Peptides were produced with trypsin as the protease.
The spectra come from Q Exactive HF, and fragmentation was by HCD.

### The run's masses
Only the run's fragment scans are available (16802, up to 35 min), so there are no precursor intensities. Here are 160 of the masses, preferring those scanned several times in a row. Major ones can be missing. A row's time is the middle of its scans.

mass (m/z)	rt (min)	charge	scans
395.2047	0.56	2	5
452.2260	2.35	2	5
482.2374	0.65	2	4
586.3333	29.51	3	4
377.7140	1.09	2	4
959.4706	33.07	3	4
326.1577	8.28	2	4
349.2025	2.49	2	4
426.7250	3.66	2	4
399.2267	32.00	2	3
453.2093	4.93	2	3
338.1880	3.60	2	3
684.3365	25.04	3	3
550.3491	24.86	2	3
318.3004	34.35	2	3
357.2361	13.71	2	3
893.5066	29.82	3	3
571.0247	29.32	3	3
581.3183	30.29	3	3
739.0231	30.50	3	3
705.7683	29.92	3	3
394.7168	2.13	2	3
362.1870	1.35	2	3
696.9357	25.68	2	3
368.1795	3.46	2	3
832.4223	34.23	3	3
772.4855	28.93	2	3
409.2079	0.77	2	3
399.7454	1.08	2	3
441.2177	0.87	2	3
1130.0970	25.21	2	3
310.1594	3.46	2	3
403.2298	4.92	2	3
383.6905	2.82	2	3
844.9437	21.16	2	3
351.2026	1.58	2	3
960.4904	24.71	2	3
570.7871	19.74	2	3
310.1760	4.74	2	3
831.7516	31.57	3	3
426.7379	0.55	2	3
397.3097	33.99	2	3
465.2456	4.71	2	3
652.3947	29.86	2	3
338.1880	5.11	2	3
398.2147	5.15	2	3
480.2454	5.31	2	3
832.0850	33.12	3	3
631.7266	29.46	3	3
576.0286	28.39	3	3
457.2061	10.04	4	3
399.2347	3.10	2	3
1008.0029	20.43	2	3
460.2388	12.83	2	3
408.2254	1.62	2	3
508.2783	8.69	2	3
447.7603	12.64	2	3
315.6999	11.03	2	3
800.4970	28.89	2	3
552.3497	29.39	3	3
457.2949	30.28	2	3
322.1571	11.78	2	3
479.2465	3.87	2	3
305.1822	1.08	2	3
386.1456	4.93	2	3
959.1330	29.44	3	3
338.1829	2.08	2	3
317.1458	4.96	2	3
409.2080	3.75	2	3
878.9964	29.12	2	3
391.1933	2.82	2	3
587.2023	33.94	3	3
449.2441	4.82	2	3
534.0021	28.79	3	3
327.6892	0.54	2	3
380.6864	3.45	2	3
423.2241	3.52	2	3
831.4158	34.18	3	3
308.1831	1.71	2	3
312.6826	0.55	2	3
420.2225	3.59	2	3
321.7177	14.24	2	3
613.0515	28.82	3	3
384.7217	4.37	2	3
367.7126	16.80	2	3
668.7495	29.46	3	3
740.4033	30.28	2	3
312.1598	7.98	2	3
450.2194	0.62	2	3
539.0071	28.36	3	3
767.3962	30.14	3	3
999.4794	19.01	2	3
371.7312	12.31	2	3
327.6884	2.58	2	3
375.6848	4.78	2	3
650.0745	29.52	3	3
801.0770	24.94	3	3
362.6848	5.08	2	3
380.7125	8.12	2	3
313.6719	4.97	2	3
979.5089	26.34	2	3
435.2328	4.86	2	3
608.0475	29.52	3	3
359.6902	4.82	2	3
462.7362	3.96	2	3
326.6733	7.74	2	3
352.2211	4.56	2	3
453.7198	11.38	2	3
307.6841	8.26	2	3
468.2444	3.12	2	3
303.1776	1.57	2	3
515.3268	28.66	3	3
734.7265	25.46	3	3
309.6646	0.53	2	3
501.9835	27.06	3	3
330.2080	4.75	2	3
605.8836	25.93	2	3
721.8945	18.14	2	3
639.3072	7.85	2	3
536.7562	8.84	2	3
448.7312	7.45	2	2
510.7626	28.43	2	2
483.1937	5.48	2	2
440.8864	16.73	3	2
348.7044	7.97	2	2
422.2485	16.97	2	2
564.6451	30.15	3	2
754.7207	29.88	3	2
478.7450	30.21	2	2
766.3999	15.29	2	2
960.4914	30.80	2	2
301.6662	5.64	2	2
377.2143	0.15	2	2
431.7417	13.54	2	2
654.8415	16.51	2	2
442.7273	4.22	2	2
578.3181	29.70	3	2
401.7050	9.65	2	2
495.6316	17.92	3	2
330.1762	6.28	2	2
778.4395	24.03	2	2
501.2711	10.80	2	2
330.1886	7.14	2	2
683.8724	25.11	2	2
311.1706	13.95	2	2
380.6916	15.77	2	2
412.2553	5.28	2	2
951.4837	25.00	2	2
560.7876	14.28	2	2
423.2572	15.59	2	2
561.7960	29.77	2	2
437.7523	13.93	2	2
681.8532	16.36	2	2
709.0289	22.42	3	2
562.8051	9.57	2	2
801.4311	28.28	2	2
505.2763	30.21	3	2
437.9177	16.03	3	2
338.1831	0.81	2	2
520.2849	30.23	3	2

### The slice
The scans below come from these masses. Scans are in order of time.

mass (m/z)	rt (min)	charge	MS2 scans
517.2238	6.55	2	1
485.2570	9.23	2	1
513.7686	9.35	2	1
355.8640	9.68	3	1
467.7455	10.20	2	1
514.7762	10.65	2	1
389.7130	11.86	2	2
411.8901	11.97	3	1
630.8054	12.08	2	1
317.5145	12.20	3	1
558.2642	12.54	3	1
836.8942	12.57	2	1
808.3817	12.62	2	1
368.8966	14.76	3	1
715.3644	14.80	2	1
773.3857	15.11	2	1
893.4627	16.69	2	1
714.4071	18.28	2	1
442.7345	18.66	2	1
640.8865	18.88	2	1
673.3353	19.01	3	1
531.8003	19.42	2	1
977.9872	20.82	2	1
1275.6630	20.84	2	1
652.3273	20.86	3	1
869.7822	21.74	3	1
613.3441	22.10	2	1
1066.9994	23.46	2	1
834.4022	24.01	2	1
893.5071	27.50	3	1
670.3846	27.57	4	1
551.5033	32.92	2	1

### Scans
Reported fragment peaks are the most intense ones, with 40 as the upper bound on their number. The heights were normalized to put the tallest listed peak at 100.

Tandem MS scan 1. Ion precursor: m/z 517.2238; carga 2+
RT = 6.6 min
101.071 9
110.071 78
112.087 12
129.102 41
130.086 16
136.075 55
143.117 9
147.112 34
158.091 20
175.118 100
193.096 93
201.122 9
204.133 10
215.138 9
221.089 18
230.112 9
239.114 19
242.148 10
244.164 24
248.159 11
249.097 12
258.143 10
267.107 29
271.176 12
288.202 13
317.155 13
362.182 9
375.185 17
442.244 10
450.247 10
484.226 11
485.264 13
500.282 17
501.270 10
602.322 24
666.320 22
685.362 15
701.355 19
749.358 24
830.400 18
Ions assigned:
- y1, 175.118
- y3, 450.247
- y5, 666.320
- b2, 221.089
- y1-NH3, 158.091
- y5-CH4SO, 602.322
- y6-CH4SO, 749.358
- a2, 193.096
- imm(R-NH3), 112.087
- imm(Y), 136.075
What it could be:
- GYM[Oxidation]TDM[Oxidation]KR, 98%

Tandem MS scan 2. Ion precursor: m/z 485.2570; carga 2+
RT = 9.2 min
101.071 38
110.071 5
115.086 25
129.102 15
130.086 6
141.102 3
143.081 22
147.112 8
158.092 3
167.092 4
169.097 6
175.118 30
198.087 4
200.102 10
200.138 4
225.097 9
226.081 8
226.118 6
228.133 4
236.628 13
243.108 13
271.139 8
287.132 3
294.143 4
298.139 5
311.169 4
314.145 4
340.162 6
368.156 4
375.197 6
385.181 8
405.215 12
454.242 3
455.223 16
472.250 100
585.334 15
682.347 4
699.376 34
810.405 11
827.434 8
Ions assigned:
- y1, 175.118
- y3, 375.197
- y4, 472.250
- y4^2, 236.628
- y5, 585.334
- y6, 699.376
- y7, 827.434
- b2, 143.081
- b3, 271.139
- b4, 385.181
- y1-NH3, 158.092
- y2-NH3, 287.132
- y4-H2O, 454.242
- y4-NH3, 455.223
- y6-NH3, 682.347
- y7-NH3, 810.405
- y7-H2O^2, 405.215
- b4-NH3, 368.156
- a2, 115.086
- int(PA-CO), 141.102
- int(PA), 169.097
- int(AQ), 200.102
- int(NI-CO), 200.138
- int(NI), 228.133
- int(QN), 243.108
- int(PAE), 298.139
- int(AQN), 314.145
- imm(Q), 101.071
What it could be:
- AAQNIPAER, 99%

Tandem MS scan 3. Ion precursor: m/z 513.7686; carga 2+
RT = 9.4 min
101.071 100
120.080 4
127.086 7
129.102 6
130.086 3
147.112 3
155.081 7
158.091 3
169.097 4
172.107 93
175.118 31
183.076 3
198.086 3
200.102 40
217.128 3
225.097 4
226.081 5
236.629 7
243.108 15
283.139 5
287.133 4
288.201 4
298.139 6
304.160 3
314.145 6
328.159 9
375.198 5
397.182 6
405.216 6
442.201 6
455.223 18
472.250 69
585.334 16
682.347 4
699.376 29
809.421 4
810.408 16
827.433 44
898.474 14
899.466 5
Against scan 2, the neutral mass is about 57.02 Da heavier. Shared peaks include scan 2's y1, y3, y4, y4^2, y5, y6 and y7. Shifted by that mass: that scan's b2 to 200.102, b3 to 328.159, b4 to 442.201.
Ions assigned:
- y1, 175.118
- y2, 304.160
- y3, 375.198
- y4, 472.250
- y4^2, 236.629
- y5, 585.334
- y6, 699.376
- y7, 827.433
- y8, 898.474
- b2, 200.102
- b3, 328.159
- b4, 442.201
- y1-NH3, 158.091
- y2-NH3, 287.133
- y4-NH3, 455.223
- y6-NH3, 682.347
- y7-H2O, 809.421
- y7-NH3, 810.408
- y7-H2O^2, 405.216
- a1, 101.071
- a2, 172.107
- int(PA), 169.097
- int(QN), 243.108
- int(PAE), 298.139
- int(AQN), 314.145
What it could be:
- [Carbamidomethyl]-AAQNIPAER, 85%

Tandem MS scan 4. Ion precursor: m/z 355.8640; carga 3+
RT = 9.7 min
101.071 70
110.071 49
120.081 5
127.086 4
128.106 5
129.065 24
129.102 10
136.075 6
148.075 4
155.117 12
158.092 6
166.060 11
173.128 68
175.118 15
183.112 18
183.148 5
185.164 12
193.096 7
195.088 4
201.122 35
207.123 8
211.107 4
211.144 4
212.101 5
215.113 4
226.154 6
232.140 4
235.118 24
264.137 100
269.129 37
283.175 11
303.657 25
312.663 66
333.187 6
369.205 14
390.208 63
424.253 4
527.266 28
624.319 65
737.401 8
Ions assigned:
- y1, 175.118
- y2, 232.140
- y3, 333.187
- y4, 390.208
- y5, 527.266
- y5^2, 264.137
- y6, 624.319
- y6^2, 312.663
- y7, 737.401
- y7^2, 369.205
- b2, 129.065
- y1-NH3, 158.092
- y2-NH3, 215.113
- y6-H2O^2, 303.657
- b3-H2O, 212.101
- b5-H2O, 424.253
- a2, 101.071
- int(TV-CO), 173.128
- int(TV-H2O), 183.112
- int(LP-CO), 183.148
- int(HG), 195.088
- int(TV), 201.122
- int(PH-CO), 207.123
- int(LP), 211.144
- int(PH), 235.118
- imm(H), 110.071
What it could be:
- GATVLPHGTGR, 99%

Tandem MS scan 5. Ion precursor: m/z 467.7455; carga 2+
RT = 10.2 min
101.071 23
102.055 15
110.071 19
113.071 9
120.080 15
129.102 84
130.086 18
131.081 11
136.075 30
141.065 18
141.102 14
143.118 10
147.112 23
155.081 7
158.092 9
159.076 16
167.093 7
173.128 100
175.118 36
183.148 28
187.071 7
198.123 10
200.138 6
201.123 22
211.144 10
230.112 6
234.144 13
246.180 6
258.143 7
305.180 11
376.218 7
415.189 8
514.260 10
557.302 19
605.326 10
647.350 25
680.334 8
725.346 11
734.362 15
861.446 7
Ions assigned:
- y1, 147.112
- y2, 234.144
- y3, 305.180
- y4, 376.218
- y7, 605.326
- y8, 734.362
- b2, 201.123
- y1-H2O, 129.102
- y1-NH3, 130.086
- a2, 173.128
- int(SAA), 230.112
- imm(E), 102.055
What it could be:
- SLESAAAASK, 99%

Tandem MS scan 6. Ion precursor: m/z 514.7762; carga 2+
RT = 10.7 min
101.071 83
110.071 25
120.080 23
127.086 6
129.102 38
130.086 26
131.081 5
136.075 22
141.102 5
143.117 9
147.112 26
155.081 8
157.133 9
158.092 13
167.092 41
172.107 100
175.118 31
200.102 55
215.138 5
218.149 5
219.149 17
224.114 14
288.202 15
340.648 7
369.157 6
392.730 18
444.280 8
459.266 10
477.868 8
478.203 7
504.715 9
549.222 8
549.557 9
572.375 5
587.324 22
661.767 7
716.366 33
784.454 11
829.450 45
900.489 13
Ions assigned:
- y1, 175.118
- y4, 459.266
- y5, 587.324
- y6, 716.366
- y7, 829.450
- y8, 900.489
- b2, 200.102
- y1-NH3, 158.092
- a1, 101.071
- a2, 172.107
What it could be:
- [Carbamidomethyl]-AALEQANVR, 80%

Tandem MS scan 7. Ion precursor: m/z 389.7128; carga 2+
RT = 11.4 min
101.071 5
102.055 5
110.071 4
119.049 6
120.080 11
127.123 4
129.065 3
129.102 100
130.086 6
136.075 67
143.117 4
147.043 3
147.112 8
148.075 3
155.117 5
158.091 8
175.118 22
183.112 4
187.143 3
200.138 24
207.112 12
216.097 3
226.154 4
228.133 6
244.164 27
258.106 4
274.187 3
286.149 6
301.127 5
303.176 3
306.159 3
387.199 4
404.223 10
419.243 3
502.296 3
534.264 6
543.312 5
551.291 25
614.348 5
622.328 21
Ions assigned:
- y1, 175.118
- y3, 303.176
- y4, 404.223
- y5, 551.291
- y6, 622.328
- b2, 228.133
- y1-NH3, 158.091
- y3-NH3, 286.149
- y4-NH3, 387.199
- y5-NH3, 534.264
- a1, 129.102
- a2, 200.138
- int(GA-CO), 101.071
- int(GA), 129.065
- imm(F), 120.080
What it could be:
- [Carbamidomethyl]-VAFTGAR, 90%

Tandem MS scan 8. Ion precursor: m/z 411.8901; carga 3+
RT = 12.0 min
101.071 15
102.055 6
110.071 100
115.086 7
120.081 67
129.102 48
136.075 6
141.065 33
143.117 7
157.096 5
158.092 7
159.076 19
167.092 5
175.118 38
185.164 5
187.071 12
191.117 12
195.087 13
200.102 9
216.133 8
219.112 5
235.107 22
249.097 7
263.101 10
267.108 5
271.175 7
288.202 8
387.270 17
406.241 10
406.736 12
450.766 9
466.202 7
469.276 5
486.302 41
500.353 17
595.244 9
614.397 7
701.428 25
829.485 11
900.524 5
Ions assigned:
- y1, 175.118
- y2, 288.202
- y4, 486.302
- y5, 614.397
- y6, 701.428
- y7, 829.485
- y8, 900.524
- y8^2, 450.766
- b2, 187.071
- y1-NH3, 158.092
- y2-NH3, 271.175
- y4-NH3, 469.276
- y7-H2O^2, 406.241
- y7-NH3^2, 406.736
- a2, 159.076
- int(FA-CO), 191.117
- int(AQ), 200.102
- int(SK), 216.133
- int(FA), 219.112
- int(DF-CO), 235.107
- int(DF), 263.101
- imm(Q), 101.071
- imm(F), 120.081
What it could be:
- ADFAQSKPTLR, 99%

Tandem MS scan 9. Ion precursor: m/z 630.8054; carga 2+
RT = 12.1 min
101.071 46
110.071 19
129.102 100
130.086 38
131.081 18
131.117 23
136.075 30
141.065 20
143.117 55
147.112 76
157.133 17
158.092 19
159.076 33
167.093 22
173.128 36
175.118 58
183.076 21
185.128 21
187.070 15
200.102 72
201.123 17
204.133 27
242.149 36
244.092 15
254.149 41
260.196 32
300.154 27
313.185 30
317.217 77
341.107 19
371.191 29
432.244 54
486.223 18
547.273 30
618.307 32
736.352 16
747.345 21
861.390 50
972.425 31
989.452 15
Ions assigned:
- y1, 147.112
- y2, 260.196
- y3, 317.217
- y4, 432.244
- y5, 547.273
- y6, 618.307
- y7, 747.345
- y8, 861.390
- y9, 989.452
- b2, 159.076
- y1-H2O, 129.102
- y1-NH3, 130.086
- y9-NH3, 972.425
- y9-H2O^2, 486.223
- b2-H2O, 141.065
- b3-H2O, 254.149
- a2, 131.081
- int(SI-CO), 173.128
- int(AD), 187.070
- int(SI), 201.123
- int(IQ), 242.149
- int(NE), 244.092
- imm(Q), 101.071
What it could be:
- ASIQNEADN[Deamidated]GLK, 99%

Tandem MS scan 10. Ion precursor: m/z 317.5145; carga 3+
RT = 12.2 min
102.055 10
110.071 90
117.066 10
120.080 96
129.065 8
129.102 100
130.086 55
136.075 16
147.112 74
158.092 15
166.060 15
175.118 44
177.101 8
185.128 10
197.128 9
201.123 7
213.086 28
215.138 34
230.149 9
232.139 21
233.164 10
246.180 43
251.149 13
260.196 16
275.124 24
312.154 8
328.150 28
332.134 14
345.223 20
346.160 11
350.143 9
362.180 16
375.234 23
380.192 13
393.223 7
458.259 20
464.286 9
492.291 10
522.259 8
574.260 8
Ions assigned:
- y1, 175.118
- y2, 232.139
- y3, 345.223
- y4, 492.291
- b2, 275.124
- b3, 346.160
- y1-NH3, 158.092
- b3-H2O, 328.150
- imm(H), 110.071
- imm(F), 120.080
What it could be:
- HHALFLGR, 85%

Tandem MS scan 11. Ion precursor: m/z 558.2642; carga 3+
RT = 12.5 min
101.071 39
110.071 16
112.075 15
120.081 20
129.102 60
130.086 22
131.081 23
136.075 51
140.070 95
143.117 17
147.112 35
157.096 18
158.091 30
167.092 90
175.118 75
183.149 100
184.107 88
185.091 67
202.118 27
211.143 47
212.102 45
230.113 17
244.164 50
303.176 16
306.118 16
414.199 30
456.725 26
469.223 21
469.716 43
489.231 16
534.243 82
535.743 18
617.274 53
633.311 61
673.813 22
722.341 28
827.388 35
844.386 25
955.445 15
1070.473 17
Ions assigned:
- y1, 175.118
- y3, 303.176
- y5, 534.243
- y6, 633.311
- y7, 827.388
- y7^2, 414.199
- y8, 955.445
- y9, 1070.473
- y9^2, 535.743
- y10^2, 617.274
- y11^2, 673.813
- y12^2, 722.341
- b2, 230.113
- y1-NH3, 158.091
- y8-NH3^2, 469.716
- b2-H2O, 212.102
- a1, 101.071
- a2, 202.118
- int(PL-CO), 183.149
- int(PL), 211.143
- int(PLYD), 489.231
- imm(H), 110.071
- imm(Y), 136.075
What it could be:
- QTPLYDQH[Carbamidomethyl]VAC[Carbamidomethyl]GAR, 90%

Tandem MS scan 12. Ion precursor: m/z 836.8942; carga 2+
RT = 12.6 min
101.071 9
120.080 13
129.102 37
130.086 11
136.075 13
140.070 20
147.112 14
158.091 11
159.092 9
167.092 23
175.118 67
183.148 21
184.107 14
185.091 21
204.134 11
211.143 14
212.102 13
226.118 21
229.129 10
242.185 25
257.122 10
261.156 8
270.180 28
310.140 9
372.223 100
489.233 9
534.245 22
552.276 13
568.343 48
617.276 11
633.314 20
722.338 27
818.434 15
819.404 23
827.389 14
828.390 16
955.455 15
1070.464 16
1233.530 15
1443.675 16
Same neutral mass as scan 11, in a different charge state and at about the same time. Recurring here: scan 11's y1, y5, y6, y7, y8, y9, y10^2 and y12^2.
Ions assigned:
- y1, 175.118
- y5, 534.245
- y6, 633.314
- y7, 827.389
- y8, 955.455
- y9, 1070.464
- y10, 1233.530
- y10^2, 617.276
- y12, 1443.675
- y12^2, 722.338
- y1-NH3, 158.091
- y2-NH3, 229.129
- b2-H2O, 212.102
- b3-NH3, 310.140
- a1, 101.071
- precursor-NH3^2, 828.390
- int(PLYD), 489.233
- imm(Y), 136.075
What it could be:
- QTPLYDQH[Carbamidomethyl]VAC[Carbamidomethyl]GAR, 75%

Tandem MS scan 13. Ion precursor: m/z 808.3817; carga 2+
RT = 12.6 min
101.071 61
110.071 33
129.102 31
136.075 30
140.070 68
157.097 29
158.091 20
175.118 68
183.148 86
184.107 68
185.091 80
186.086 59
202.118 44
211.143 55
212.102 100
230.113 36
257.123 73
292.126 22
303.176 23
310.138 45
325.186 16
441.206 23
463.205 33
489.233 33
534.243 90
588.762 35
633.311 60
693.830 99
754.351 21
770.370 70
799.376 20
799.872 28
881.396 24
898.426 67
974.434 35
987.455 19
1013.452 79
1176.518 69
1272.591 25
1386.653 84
Relative to scan 11, the neutral mass is about 57.02 Da lighter. Recurring here: scan 11's b2, y1, y3, y5 and y6. Shifted by that mass, divided by the ion's charge: scan 11's y7 to 770.370, y8 to 898.426, y9 to 1013.452, y10^2 to 588.762, y12^2 to 693.830.
Ions assigned:
- y1, 175.118
- y3, 303.176
- y4, 463.205
- y5, 534.243
- y6, 633.311
- y7, 770.370
- y8, 898.426
- y9, 1013.452
- y10, 1176.518
- y10^2, 588.762
- y12, 1386.653
- y12^2, 693.830
- b2, 230.113
- y1-NH3, 158.091
- y8-NH3, 881.396
- y8-NH3^2, 441.206
- b2-H2O, 212.102
- b3-NH3, 310.138
- a1, 101.071
- a2, 202.118
- precursor-H2O^2, 799.376
- precursor-NH3^2, 799.872
- int(PL-CO), 183.148
- int(PL), 211.143
- int(PLYD), 489.233
- int(PLYDQH), 754.351
- imm(H), 110.071
- imm(Y), 136.075
What it could be:
- QTPLYDQHVAC[Carbamidomethyl]GAR, 99%

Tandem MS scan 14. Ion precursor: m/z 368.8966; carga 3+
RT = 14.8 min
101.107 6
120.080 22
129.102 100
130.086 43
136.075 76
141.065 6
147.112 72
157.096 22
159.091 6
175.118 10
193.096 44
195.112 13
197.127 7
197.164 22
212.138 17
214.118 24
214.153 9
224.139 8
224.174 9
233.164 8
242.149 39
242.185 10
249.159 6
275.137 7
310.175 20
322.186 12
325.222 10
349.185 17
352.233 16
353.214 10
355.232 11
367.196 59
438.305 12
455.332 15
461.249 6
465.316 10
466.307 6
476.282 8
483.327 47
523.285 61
Ions assigned:
- y1, 147.112
- y2, 310.175
- y3, 367.196
- y5, 523.285
- b2, 242.185
- b4, 483.327
- y1-H2O, 129.102
- y1-NH3, 130.086
- y3-H2O, 349.185
- b2-H2O, 224.174
- b3-H2O, 352.233
- b3-NH3, 353.214
- b4-H2O, 465.316
- b4-H2O^2, 233.164
- a1, 101.107
- a4, 455.332
- int(VG), 157.096
- int(GVG), 214.118
- int(LQ-CO), 214.153
- int(LQ), 242.149
- int(LQL), 355.232
- imm(Y), 136.075
What it could be:
- KLQLVGVGYK, 99%

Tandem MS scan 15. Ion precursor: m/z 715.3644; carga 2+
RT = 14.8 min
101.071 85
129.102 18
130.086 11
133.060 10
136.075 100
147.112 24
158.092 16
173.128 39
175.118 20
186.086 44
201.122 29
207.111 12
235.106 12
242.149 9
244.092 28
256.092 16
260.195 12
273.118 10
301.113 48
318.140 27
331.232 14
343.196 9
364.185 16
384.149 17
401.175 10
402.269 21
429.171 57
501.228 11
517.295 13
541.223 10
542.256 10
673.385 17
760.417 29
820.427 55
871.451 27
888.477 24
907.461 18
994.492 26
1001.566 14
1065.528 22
Ions assigned:
- y1, 147.112
- y2, 260.195
- y3, 331.232
- y4, 402.269
- y5, 517.295
- y7, 673.385
- y8, 760.417
- y9, 888.477
- y10, 1001.566
- b2, 186.086
- b3, 301.113
- b4, 429.171
- b5, 542.256
- y1-H2O, 129.102
- y1-NH3, 130.086
- y9-NH3, 871.451
- a1, 101.071
- a2, 158.092
- a3, 273.118
- a4, 401.175
- int(QI), 242.149
- int(DQ), 244.092
What it could be:
- [Carbamidomethyl]-AGDQIQSGVDAAIK, 75%

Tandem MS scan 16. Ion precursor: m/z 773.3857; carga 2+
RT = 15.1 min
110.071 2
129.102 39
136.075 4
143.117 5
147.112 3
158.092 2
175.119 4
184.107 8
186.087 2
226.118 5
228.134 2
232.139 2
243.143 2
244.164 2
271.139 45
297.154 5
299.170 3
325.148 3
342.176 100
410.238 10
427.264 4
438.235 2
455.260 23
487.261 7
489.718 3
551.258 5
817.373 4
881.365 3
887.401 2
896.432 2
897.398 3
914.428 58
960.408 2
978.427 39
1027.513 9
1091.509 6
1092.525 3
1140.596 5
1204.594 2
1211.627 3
Ions assigned:
- y1, 175.119
- y2, 232.139
- y5, 551.258
- y10, 978.427
- y10^2, 489.718
- y11, 1091.509
- y12, 1204.594
- b2, 271.139
- b3, 342.176
- b4, 455.260
- y1-NH3, 158.092
- y5-CH4SO, 487.261
- y9-CH4SO, 817.373
- y10-CH4SO, 914.428
- y10-H2O, 960.408
- y11-CH4SO, 1027.513
- y12-CH4SO, 1140.596
- y13-CH4SO, 1211.627
- b3-NH3, 325.148
- b4-NH3, 438.235
- a1, 129.102
- a2, 243.143
- a4, 427.264
- int(NA), 186.087
- int(NAL), 299.170
What it could be:
- [Carbamidomethyl]-VNALLPGGTDTAM[Oxidation]GR, 70%

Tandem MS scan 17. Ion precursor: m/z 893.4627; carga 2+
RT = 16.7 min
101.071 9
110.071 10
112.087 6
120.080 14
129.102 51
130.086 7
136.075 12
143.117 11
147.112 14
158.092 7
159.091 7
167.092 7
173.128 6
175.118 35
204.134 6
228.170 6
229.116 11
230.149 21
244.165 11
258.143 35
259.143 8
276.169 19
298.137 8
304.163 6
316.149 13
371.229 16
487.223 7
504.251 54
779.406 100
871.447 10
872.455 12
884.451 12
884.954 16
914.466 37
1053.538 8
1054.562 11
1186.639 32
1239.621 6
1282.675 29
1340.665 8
Ions assigned:
- y1, 175.118
- y2, 276.169
- y4, 504.251
- y8, 914.466
- y13^2, 779.406
- b2, 229.116
- b3, 316.149
- b7, 872.455
- b11, 1282.675
- y1-NH3, 158.092
- y2-NH3, 259.143
- y4-NH3, 487.223
- y9-NH3, 1053.538
- y10-NH3, 1239.621
- y11-NH3, 1340.665
- b3-H2O, 298.137
- precursor-H2O^2, 884.451
- precursor-NH3^2, 884.954
- imm(R-NH3), 112.087
- imm(W), 159.091
What it could be:
- LDSITWRPVVDNNTR, 90%

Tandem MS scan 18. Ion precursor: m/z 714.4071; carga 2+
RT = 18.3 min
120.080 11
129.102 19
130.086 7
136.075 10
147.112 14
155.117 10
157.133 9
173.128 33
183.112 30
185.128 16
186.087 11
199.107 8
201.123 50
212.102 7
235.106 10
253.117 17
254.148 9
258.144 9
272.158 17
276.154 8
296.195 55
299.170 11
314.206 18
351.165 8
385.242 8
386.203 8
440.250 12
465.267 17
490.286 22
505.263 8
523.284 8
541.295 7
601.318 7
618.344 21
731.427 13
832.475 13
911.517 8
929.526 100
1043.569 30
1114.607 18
Ions assigned:
- y1, 147.112
- y2, 276.154
- y4, 490.286
- y5, 618.344
- y6, 731.427
- y7, 832.475
- y8, 929.526
- y8^2, 465.267
- y9, 1043.569
- y10, 1114.607
- b2, 201.123
- b3, 314.206
- b4, 385.242
- y1-H2O, 129.102
- y1-NH3, 130.086
- y2-H2O, 258.144
- y5-NH3, 601.318
- y8-H2O, 911.517
- b2-H2O, 183.112
- b3-H2O, 296.195
- a2, 173.128
- int(LA-CO), 157.133
- int(LA), 185.128
- int(AN), 186.087
- int(PT), 199.107
- int(NP), 212.102
- int(SLA-H2O), 254.148
- int(SLA), 272.158
- int(LAN), 299.170
- int(SLAN), 386.203
- int(PTIQ), 440.250
- int(PTIQT), 541.295
What it could be:
- LSLANPTIQTLEK, 99%

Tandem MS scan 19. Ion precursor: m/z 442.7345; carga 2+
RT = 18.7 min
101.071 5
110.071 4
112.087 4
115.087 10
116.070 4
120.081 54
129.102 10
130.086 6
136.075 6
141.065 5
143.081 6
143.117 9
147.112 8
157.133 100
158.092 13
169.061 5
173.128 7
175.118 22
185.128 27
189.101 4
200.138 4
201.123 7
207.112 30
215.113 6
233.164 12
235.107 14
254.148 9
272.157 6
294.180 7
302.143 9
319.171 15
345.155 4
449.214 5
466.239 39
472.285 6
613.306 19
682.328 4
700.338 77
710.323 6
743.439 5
Ions assigned:
- y1, 175.118
- y3, 319.171
- y4, 466.239
- y5, 613.306
- y6, 700.338
- b2, 185.128
- b3, 272.157
- y1-NH3, 158.092
- y2-NH3, 215.113
- y3-NH3, 302.143
- y4-NH3, 449.214
- y6-H2O, 682.328
- b3-H2O, 254.148
- a2, 157.133
- int(LS-CO), 173.128
- int(LS), 201.123
- int(SF-CO), 207.112
- int(SF), 235.107
- imm(R-NH3), 112.087
- imm(F), 120.081
What it could be:
- ALSFFSGR, 99%

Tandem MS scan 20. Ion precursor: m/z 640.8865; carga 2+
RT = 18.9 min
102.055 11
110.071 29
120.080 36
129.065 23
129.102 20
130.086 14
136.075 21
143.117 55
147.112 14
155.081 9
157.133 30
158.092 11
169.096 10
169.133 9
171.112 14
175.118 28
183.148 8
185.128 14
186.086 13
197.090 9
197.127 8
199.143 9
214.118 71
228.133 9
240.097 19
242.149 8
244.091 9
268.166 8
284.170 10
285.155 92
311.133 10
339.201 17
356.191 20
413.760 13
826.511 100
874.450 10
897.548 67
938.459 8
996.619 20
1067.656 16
Ions assigned:
- y1, 175.118
- y8, 826.511
- y8^2, 413.760
- y9, 897.548
- y10, 996.619
- y11, 1067.656
- b2, 214.118
- b3, 285.155
- y1-NH3, 158.092
- b2-NH3, 197.090
- int(AV-CO), 143.117
- int(PG), 155.081
- int(AP), 169.096
- int(AV), 171.112
- int(NA), 186.086
- int(AVA), 242.149
- int(VAP), 268.166
- int(AVAP), 339.201
- int(NAVA), 356.191
What it could be:
- VNAVAPGLILGTR, 90%

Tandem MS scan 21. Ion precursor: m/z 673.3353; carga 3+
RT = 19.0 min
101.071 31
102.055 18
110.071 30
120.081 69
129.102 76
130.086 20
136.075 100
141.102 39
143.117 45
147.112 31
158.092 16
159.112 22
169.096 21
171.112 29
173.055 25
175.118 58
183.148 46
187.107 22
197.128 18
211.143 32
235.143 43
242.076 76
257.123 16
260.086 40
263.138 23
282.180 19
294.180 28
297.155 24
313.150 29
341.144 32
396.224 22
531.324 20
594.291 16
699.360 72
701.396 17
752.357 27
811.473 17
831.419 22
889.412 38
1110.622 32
Ions assigned:
- y1, 147.112
- y2, 294.180
- y7, 752.357
- y8, 889.412
- y11^2, 594.291
- y13^2, 699.360
- b2, 173.055
- b3, 260.086
- b8, 831.419
- y1-H2O, 129.102
- y1-NH3, 130.086
- b3-H2O, 242.076
- b4-H2O, 341.144
- int(SV-CO), 159.112
- int(SV-H2O), 169.096
- int(PL-CO), 183.148
- int(SV), 187.107
- int(VP), 197.128
- int(PL), 211.143
- int(VY-CO), 235.143
- int(VY), 263.138
- int(PLA), 282.180
- int(PLAN), 396.224
- imm(Q), 101.071
- imm(E), 102.055
- imm(H), 110.071
- imm(F), 120.081
- imm(Y), 136.075
What it could be:
- N[Deamidated]GSVYVPLANIHSGQGEFK, 90%

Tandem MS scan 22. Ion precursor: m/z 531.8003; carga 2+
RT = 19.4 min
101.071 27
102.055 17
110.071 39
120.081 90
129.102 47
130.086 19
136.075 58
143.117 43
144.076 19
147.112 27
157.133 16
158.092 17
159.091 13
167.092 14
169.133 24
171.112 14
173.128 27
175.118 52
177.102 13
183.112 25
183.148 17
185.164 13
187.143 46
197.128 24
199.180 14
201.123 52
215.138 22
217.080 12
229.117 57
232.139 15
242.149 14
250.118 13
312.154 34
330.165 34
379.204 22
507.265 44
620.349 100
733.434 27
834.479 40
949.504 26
Ions assigned:
- y1, 175.118
- y2, 232.139
- y3, 379.204
- y4, 507.265
- y5, 620.349
- y6, 733.434
- y7, 834.479
- y8, 949.504
- b2, 229.117
- b3, 330.165
- y1-NH3, 158.092
- b3-H2O, 312.154
- a2, 201.123
- int(TI-CO), 187.143
- int(TI-H2O), 197.128
- int(TI), 215.138
- int(DT), 217.080
- int(IQ), 242.149
- imm(Q), 101.071
- imm(F), 120.081
What it could be:
- LDTIIQFGR, 99%

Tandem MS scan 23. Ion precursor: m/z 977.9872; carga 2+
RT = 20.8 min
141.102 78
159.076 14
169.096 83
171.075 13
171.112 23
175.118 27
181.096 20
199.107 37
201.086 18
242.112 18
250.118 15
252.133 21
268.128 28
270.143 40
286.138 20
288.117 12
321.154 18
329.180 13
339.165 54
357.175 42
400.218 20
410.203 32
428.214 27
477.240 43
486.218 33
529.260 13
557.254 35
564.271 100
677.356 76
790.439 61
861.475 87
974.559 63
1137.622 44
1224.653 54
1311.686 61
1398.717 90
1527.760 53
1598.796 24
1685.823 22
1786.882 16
Ions assigned:
- y1, 175.118
- y5, 477.240
- y6, 564.271
- y7, 677.356
- y8, 790.439
- y9, 861.475
- y10, 974.559
- y11, 1137.622
- y12, 1224.653
- y13, 1311.686
- y14, 1398.717
- y15, 1527.760
- y16, 1598.796
- y17, 1685.823
- y18, 1786.882
- b2, 169.096
- b3, 270.143
- b4, 357.175
- b5, 428.214
- b6, 557.254
- b3-H2O, 252.133
- b4-H2O, 339.165
- b5-H2O, 410.203
- a2, 141.102
- a4, 329.180
- a5, 400.218
- a6, 529.260
- int(SA), 159.076
- int(PT-CO), 171.112
- int(PT-H2O), 181.096
- int(PT), 199.107
- int(AE), 201.086
- int(PTS-H2O), 268.128
- int(PTS), 286.138
- int(SAE), 288.117
- int(PTSAE), 486.218
What it could be:
- APTSAESSSYLALLSGGSTR, 99%

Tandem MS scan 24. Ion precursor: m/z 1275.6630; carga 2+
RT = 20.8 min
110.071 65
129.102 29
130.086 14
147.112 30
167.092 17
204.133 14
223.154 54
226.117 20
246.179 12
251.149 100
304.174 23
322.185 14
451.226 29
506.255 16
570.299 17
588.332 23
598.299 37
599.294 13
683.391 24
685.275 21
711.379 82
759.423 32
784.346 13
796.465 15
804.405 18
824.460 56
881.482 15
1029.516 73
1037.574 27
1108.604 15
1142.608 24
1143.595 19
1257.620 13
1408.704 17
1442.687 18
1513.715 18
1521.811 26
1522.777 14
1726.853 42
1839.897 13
Ions assigned:
- y1, 147.112
- y2, 246.179
- y6, 588.332
- y8, 804.405
- y10, 1029.516
- y11, 1142.608
- y12, 1257.620
- y14, 1442.687
- y18, 1726.853
- b2, 251.149
- b3, 322.185
- b4, 451.226
- b5, 598.299
- b6, 711.379
- b7, 824.460
- b8, 881.482
- b10, 1037.574
- b11, 1108.604
- b14, 1408.704
- b15, 1521.811
- y1-H2O, 129.102
- y1-NH3, 130.086
- b3-H2O, 304.174
- a2, 223.154
- a5, 570.299
- a7, 796.465
- int(PQ), 226.117
- imm(H), 110.071
What it could be:
- HLAEFLIGGVAGQDLPQSEGADVVK, 99%

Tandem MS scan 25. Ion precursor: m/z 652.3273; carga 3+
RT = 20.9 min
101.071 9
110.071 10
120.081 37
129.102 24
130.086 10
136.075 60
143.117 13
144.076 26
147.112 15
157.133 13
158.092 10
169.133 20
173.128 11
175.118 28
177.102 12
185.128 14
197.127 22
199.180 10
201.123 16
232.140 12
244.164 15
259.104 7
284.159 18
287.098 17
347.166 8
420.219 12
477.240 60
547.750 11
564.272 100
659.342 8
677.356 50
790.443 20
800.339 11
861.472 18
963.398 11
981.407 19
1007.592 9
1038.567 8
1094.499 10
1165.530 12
Same neutral mass as scan 23, at another charge and at about the same time. Shared peaks include scan 23's y1, y5, y6, y7, y8 and y9.
Ions assigned:
- y1, 175.118
- y4, 420.219
- y5, 477.240
- y6, 564.272
- y7, 677.356
- y8, 790.443
- y9, 861.472
- b10, 981.407
- b11, 1094.499
- b12, 1165.530
- y1-NH3, 158.092
- y7-H2O, 659.342
- b9-H2O, 800.339
- b10-H2O, 963.398
- int(LA-CO), 157.133
- int(LS-CO), 173.128
- int(LA), 185.128
- int(LS), 201.123
- imm(Y), 136.075
What it could be:
- APTSAESSSYLALLSGGSTR, 90%

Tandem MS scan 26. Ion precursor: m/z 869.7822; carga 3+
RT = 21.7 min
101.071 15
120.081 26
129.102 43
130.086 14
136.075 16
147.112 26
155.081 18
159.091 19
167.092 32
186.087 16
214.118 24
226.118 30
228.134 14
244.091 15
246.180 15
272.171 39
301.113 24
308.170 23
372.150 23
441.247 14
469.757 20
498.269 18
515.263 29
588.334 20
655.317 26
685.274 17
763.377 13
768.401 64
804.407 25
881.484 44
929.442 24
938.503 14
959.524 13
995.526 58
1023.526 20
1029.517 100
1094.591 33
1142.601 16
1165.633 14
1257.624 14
Compared with scan 24, this peptide measures about 57.01 Da heavier. Shared peaks include that scan's y1, y2, y6, y8, y10, y11 and y12. Shifted by that mass: that scan's b2 to 308.170, b5 to 655.317, b6 to 768.401, b7 to 881.484, b8 to 938.503.
Ions assigned:
- y1, 147.112
- y2, 246.180
- y6, 588.334
- y8, 804.407
- y10, 1029.517
- y10^2, 515.263
- y11, 1142.601
- y12, 1257.624
- b2, 308.170
- b5, 655.317
- b6, 768.401
- b7, 881.484
- b7^2, 441.247
- b8, 938.503
- b8^2, 469.757
- b9, 995.526
- b9^2, 498.269
- b10, 1094.591
- b11, 1165.633
- y1-H2O, 129.102
- y1-NH3, 130.086
- a1, 167.092
- int(GQ), 186.087
- int(GGV), 214.118
- int(PQ), 226.118
- int(IGG), 228.134
- int(QD), 244.091
- int(GQD), 301.113
- int(AGQD), 372.150
- imm(Q), 101.071
- imm(F), 120.081
What it could be:
- H[Carbamidomethyl]LAEFLIGGVAGQDLPQSEGADVVK, 50%
- [Carbamidomethyl]-HLAEFLIGGVAGQDLPQSEGADVVK, 20%

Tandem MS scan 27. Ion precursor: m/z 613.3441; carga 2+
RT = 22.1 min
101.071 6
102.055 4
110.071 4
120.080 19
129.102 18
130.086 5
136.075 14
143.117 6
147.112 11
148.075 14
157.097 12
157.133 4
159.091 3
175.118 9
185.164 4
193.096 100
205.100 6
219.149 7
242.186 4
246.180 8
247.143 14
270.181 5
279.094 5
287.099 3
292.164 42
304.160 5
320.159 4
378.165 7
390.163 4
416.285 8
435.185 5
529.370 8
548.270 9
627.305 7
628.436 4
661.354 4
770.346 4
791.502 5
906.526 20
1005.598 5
Ions assigned:
- y1, 147.112
- y2, 246.180
- y4, 416.285
- y5, 529.370
- y6, 628.436
- y7, 791.502
- y8, 906.526
- y9, 1005.598
- b2, 320.159
- b3, 435.185
- y1-H2O, 129.102
- y1-NH3, 130.086
- a1, 193.096
- a2, 292.164
- int(VLG), 270.181
- int(DY), 279.094
- int(VDY), 378.165
- imm(Y), 136.075
What it could be:
- [Carbamidomethyl]-YVDYVLGIVK, 85%

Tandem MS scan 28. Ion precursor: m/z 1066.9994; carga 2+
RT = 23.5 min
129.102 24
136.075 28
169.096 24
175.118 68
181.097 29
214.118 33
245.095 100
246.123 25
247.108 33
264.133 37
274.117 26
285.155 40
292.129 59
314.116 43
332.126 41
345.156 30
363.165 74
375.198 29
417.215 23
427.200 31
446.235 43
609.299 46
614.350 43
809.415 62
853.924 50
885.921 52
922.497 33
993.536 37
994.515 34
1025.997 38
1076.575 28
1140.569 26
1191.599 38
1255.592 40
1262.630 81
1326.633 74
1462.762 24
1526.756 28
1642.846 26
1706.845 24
Ions assigned:
- y1, 175.118
- y3, 375.198
- y4, 446.235
- y5, 609.299
- y7, 809.415
- y8, 922.497
- y9, 993.536
- y10, 1140.569
- y11, 1255.592
- y12, 1326.633
- y14, 1526.756
- y16^2, 885.921
- b2, 292.129
- b3, 363.165
- y10-CH4SO, 1076.575
- y11-CH4SO, 1191.599
- y12-CH4SO, 1262.630
- y16-CH4SO, 1706.845
- y16-CH4SO^2, 853.924
- b2-H2O, 274.117
- b3-H2O, 345.156
- a2, 264.133
- int(AP), 169.096
- int(PM[Oxidation]), 245.095
- int(PM[Oxidation]S-H2O), 314.116
- int(PM[Oxidation]S), 332.126
- imm(Y), 136.075
What it could be:
- QYAPM[Oxidation]SIADM[Oxidation]ALSLYAAER, 99%

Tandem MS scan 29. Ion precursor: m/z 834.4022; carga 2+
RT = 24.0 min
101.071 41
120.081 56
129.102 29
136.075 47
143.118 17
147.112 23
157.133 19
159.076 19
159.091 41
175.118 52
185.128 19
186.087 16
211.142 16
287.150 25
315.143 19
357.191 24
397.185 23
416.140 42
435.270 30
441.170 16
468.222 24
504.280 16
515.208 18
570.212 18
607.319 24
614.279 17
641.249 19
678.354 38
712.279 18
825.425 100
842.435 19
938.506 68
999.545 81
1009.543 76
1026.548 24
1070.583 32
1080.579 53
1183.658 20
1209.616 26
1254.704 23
Ions assigned:
- y1, 175.118
- y3, 435.270
- y5, 607.319
- y6, 678.354
- y7, 825.425
- y8, 938.506
- y9, 1009.543
- y10, 1080.579
- y11, 1209.616
- b6-H2O, 441.170
- b7-H2O, 570.212
- b8-H2O, 641.249
- a2, 101.071
- int(AI-CO), 157.133
- int(GT), 159.076
- int(AI), 185.128
- imm(F), 120.081
What it could be:
- AGTGGDEAAIFAGDLFR, 99%

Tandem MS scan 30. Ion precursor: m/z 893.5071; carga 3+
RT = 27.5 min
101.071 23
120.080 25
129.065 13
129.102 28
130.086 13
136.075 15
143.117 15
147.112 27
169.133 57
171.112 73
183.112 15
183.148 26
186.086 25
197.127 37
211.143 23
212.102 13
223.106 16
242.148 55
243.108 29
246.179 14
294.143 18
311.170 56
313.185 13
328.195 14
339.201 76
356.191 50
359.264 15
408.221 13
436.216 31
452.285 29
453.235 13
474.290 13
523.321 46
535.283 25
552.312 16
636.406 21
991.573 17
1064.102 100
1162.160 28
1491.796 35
Ions assigned:
- y1, 147.112
- y2, 246.179
- y3, 359.264
- y4, 474.290
- y9, 991.573
- y14, 1491.796
- y20^2, 1064.102
- y22^2, 1162.160
- b2, 171.112
- b3, 242.148
- b4, 356.191
- b6, 552.312
- y1-H2O, 129.102
- y1-NH3, 130.086
- b5-NH3, 436.216
- b6-NH3, 535.283
- a2, 143.117
- a4, 328.195
- int(GA), 129.065
- int(PV-CO), 169.133
- int(PL-CO), 183.148
- int(AN), 186.086
- int(PV), 197.127
- int(PL), 211.143
- int(NP), 212.102
- int(GAN), 243.108
- int(NPV), 311.170
- int(QLA), 313.185
- int(PLQ), 339.201
- int(NPVP), 408.221
- int(PLQL), 452.285
- int(PLQLA), 523.321
- int(PLQLAI), 636.406
- imm(Q), 101.071
- imm(F), 120.080
What it could be:
- LGANPVPLQLAIGAEDKFTGVIDLVK, 90%

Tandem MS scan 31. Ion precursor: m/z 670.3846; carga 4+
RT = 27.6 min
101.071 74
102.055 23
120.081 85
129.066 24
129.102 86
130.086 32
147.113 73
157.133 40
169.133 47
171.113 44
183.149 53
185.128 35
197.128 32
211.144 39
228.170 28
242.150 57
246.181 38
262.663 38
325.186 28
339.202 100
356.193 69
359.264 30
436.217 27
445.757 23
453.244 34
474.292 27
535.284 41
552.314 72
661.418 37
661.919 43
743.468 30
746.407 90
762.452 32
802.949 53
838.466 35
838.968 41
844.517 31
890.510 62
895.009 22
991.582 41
The same neutral mass as scan 30, in a different charge state and at about the same time. Recurring here: that scan's b3, b4, b6, y1, y2, y3, y4 and y9.
Ions assigned:
- y1, 147.113
- y2, 246.181
- y3, 359.264
- y4, 474.292
- y7, 743.468
- y8, 844.517
- y9, 991.582
- y14^2, 746.407
- y15^2, 802.949
- y16^2, 838.466
- y17^2, 895.009
- b2, 171.113
- b3, 242.150
- b4, 356.193
- b5, 453.244
- b6, 552.314
- b8, 762.452
- b9, 890.510
- y1-H2O, 129.102
- y1-NH3, 130.086
- y2-H2O, 228.170
- b5-NH3, 436.217
- b6-NH3, 535.284
- int(GA), 129.066
- int(LA-CO), 157.133
- int(PV-CO), 169.133
- int(PL-CO), 183.149
- int(LA), 185.128
- int(PV), 197.128
- int(PL), 211.144
- int(PLQ), 339.202
- imm(Q), 101.071
- imm(E), 102.055
- imm(F), 120.081
- y16^2+i, 838.968
What it could be:
- LGANPVPLQLAIGAEDKFTGVIDLVK, 99%

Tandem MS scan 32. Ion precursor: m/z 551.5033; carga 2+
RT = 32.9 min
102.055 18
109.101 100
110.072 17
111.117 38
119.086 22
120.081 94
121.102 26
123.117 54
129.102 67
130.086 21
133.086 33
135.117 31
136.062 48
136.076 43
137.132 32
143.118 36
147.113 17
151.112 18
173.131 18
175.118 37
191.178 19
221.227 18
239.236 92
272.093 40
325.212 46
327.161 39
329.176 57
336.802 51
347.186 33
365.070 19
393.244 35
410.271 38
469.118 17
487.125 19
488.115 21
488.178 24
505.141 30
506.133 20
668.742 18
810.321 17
Ions assigned: nothing assigned
What it could be: no peptide assigned

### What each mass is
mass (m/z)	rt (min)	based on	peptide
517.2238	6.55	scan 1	GYM[Oxidation]TDM[Oxidation]KR
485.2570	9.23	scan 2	AAQNIPAER
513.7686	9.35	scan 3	[Carbamidomethyl]-AAQNIPAER
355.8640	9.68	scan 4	GATVLPHGTGR
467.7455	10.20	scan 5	SLESAAAASK
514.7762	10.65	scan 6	[Carbamidomethyl]-AALEQANVR (uncertain)
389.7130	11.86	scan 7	[Carbamidomethyl]-VAFTGAR
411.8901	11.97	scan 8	ADFAQSKPTLR
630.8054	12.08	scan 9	ASIQNEADN[Deamidated]GLK
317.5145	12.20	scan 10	HHALFLGR
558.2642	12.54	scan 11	QTPLYDQH[Carbamidomethyl]VAC[Carbamidomethyl]GAR
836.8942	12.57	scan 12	QTPLYDQH[Carbamidomethyl]VAC[Carbamidomethyl]GAR (uncertain)
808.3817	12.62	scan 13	QTPLYDQHVAC[Carbamidomethyl]GAR
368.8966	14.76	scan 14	KLQLVGVGYK
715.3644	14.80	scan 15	[Carbamidomethyl]-AGDQIQSGVDAAIK (uncertain)
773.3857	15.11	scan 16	[Carbamidomethyl]-VNALLPGGTDTAM[Oxidation]GR (uncertain)
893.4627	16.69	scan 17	LDSITWRPVVDNNTR
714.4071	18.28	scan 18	LSLANPTIQTLEK
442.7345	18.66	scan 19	ALSFFSGR
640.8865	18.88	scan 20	VNAVAPGLILGTR
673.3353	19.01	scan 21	N[Deamidated]GSVYVPLANIHSGQGEFK
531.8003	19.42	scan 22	LDTIIQFGR
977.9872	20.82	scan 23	APTSAESSSYLALLSGGSTR
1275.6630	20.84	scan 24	HLAEFLIGGVAGQDLPQSEGADVVK
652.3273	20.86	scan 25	APTSAESSSYLALLSGGSTR
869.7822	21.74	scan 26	H[Carbamidomethyl]LAEFLIGGVAGQDLPQSEGADVVK (uncertain)
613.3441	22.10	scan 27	[Carbamidomethyl]-YVDYVLGIVK
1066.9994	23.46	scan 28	QYAPM[Oxidation]SIADM[Oxidation]ALSLYAAER
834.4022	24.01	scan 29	AGTGGDEAAIFAGDLFR
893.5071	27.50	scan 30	LGANPVPLQLAIGAEDKFTGVIDLVK
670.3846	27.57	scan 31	LGANPVPLQLAIGAEDKFTGVIDLVK
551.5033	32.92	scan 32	no label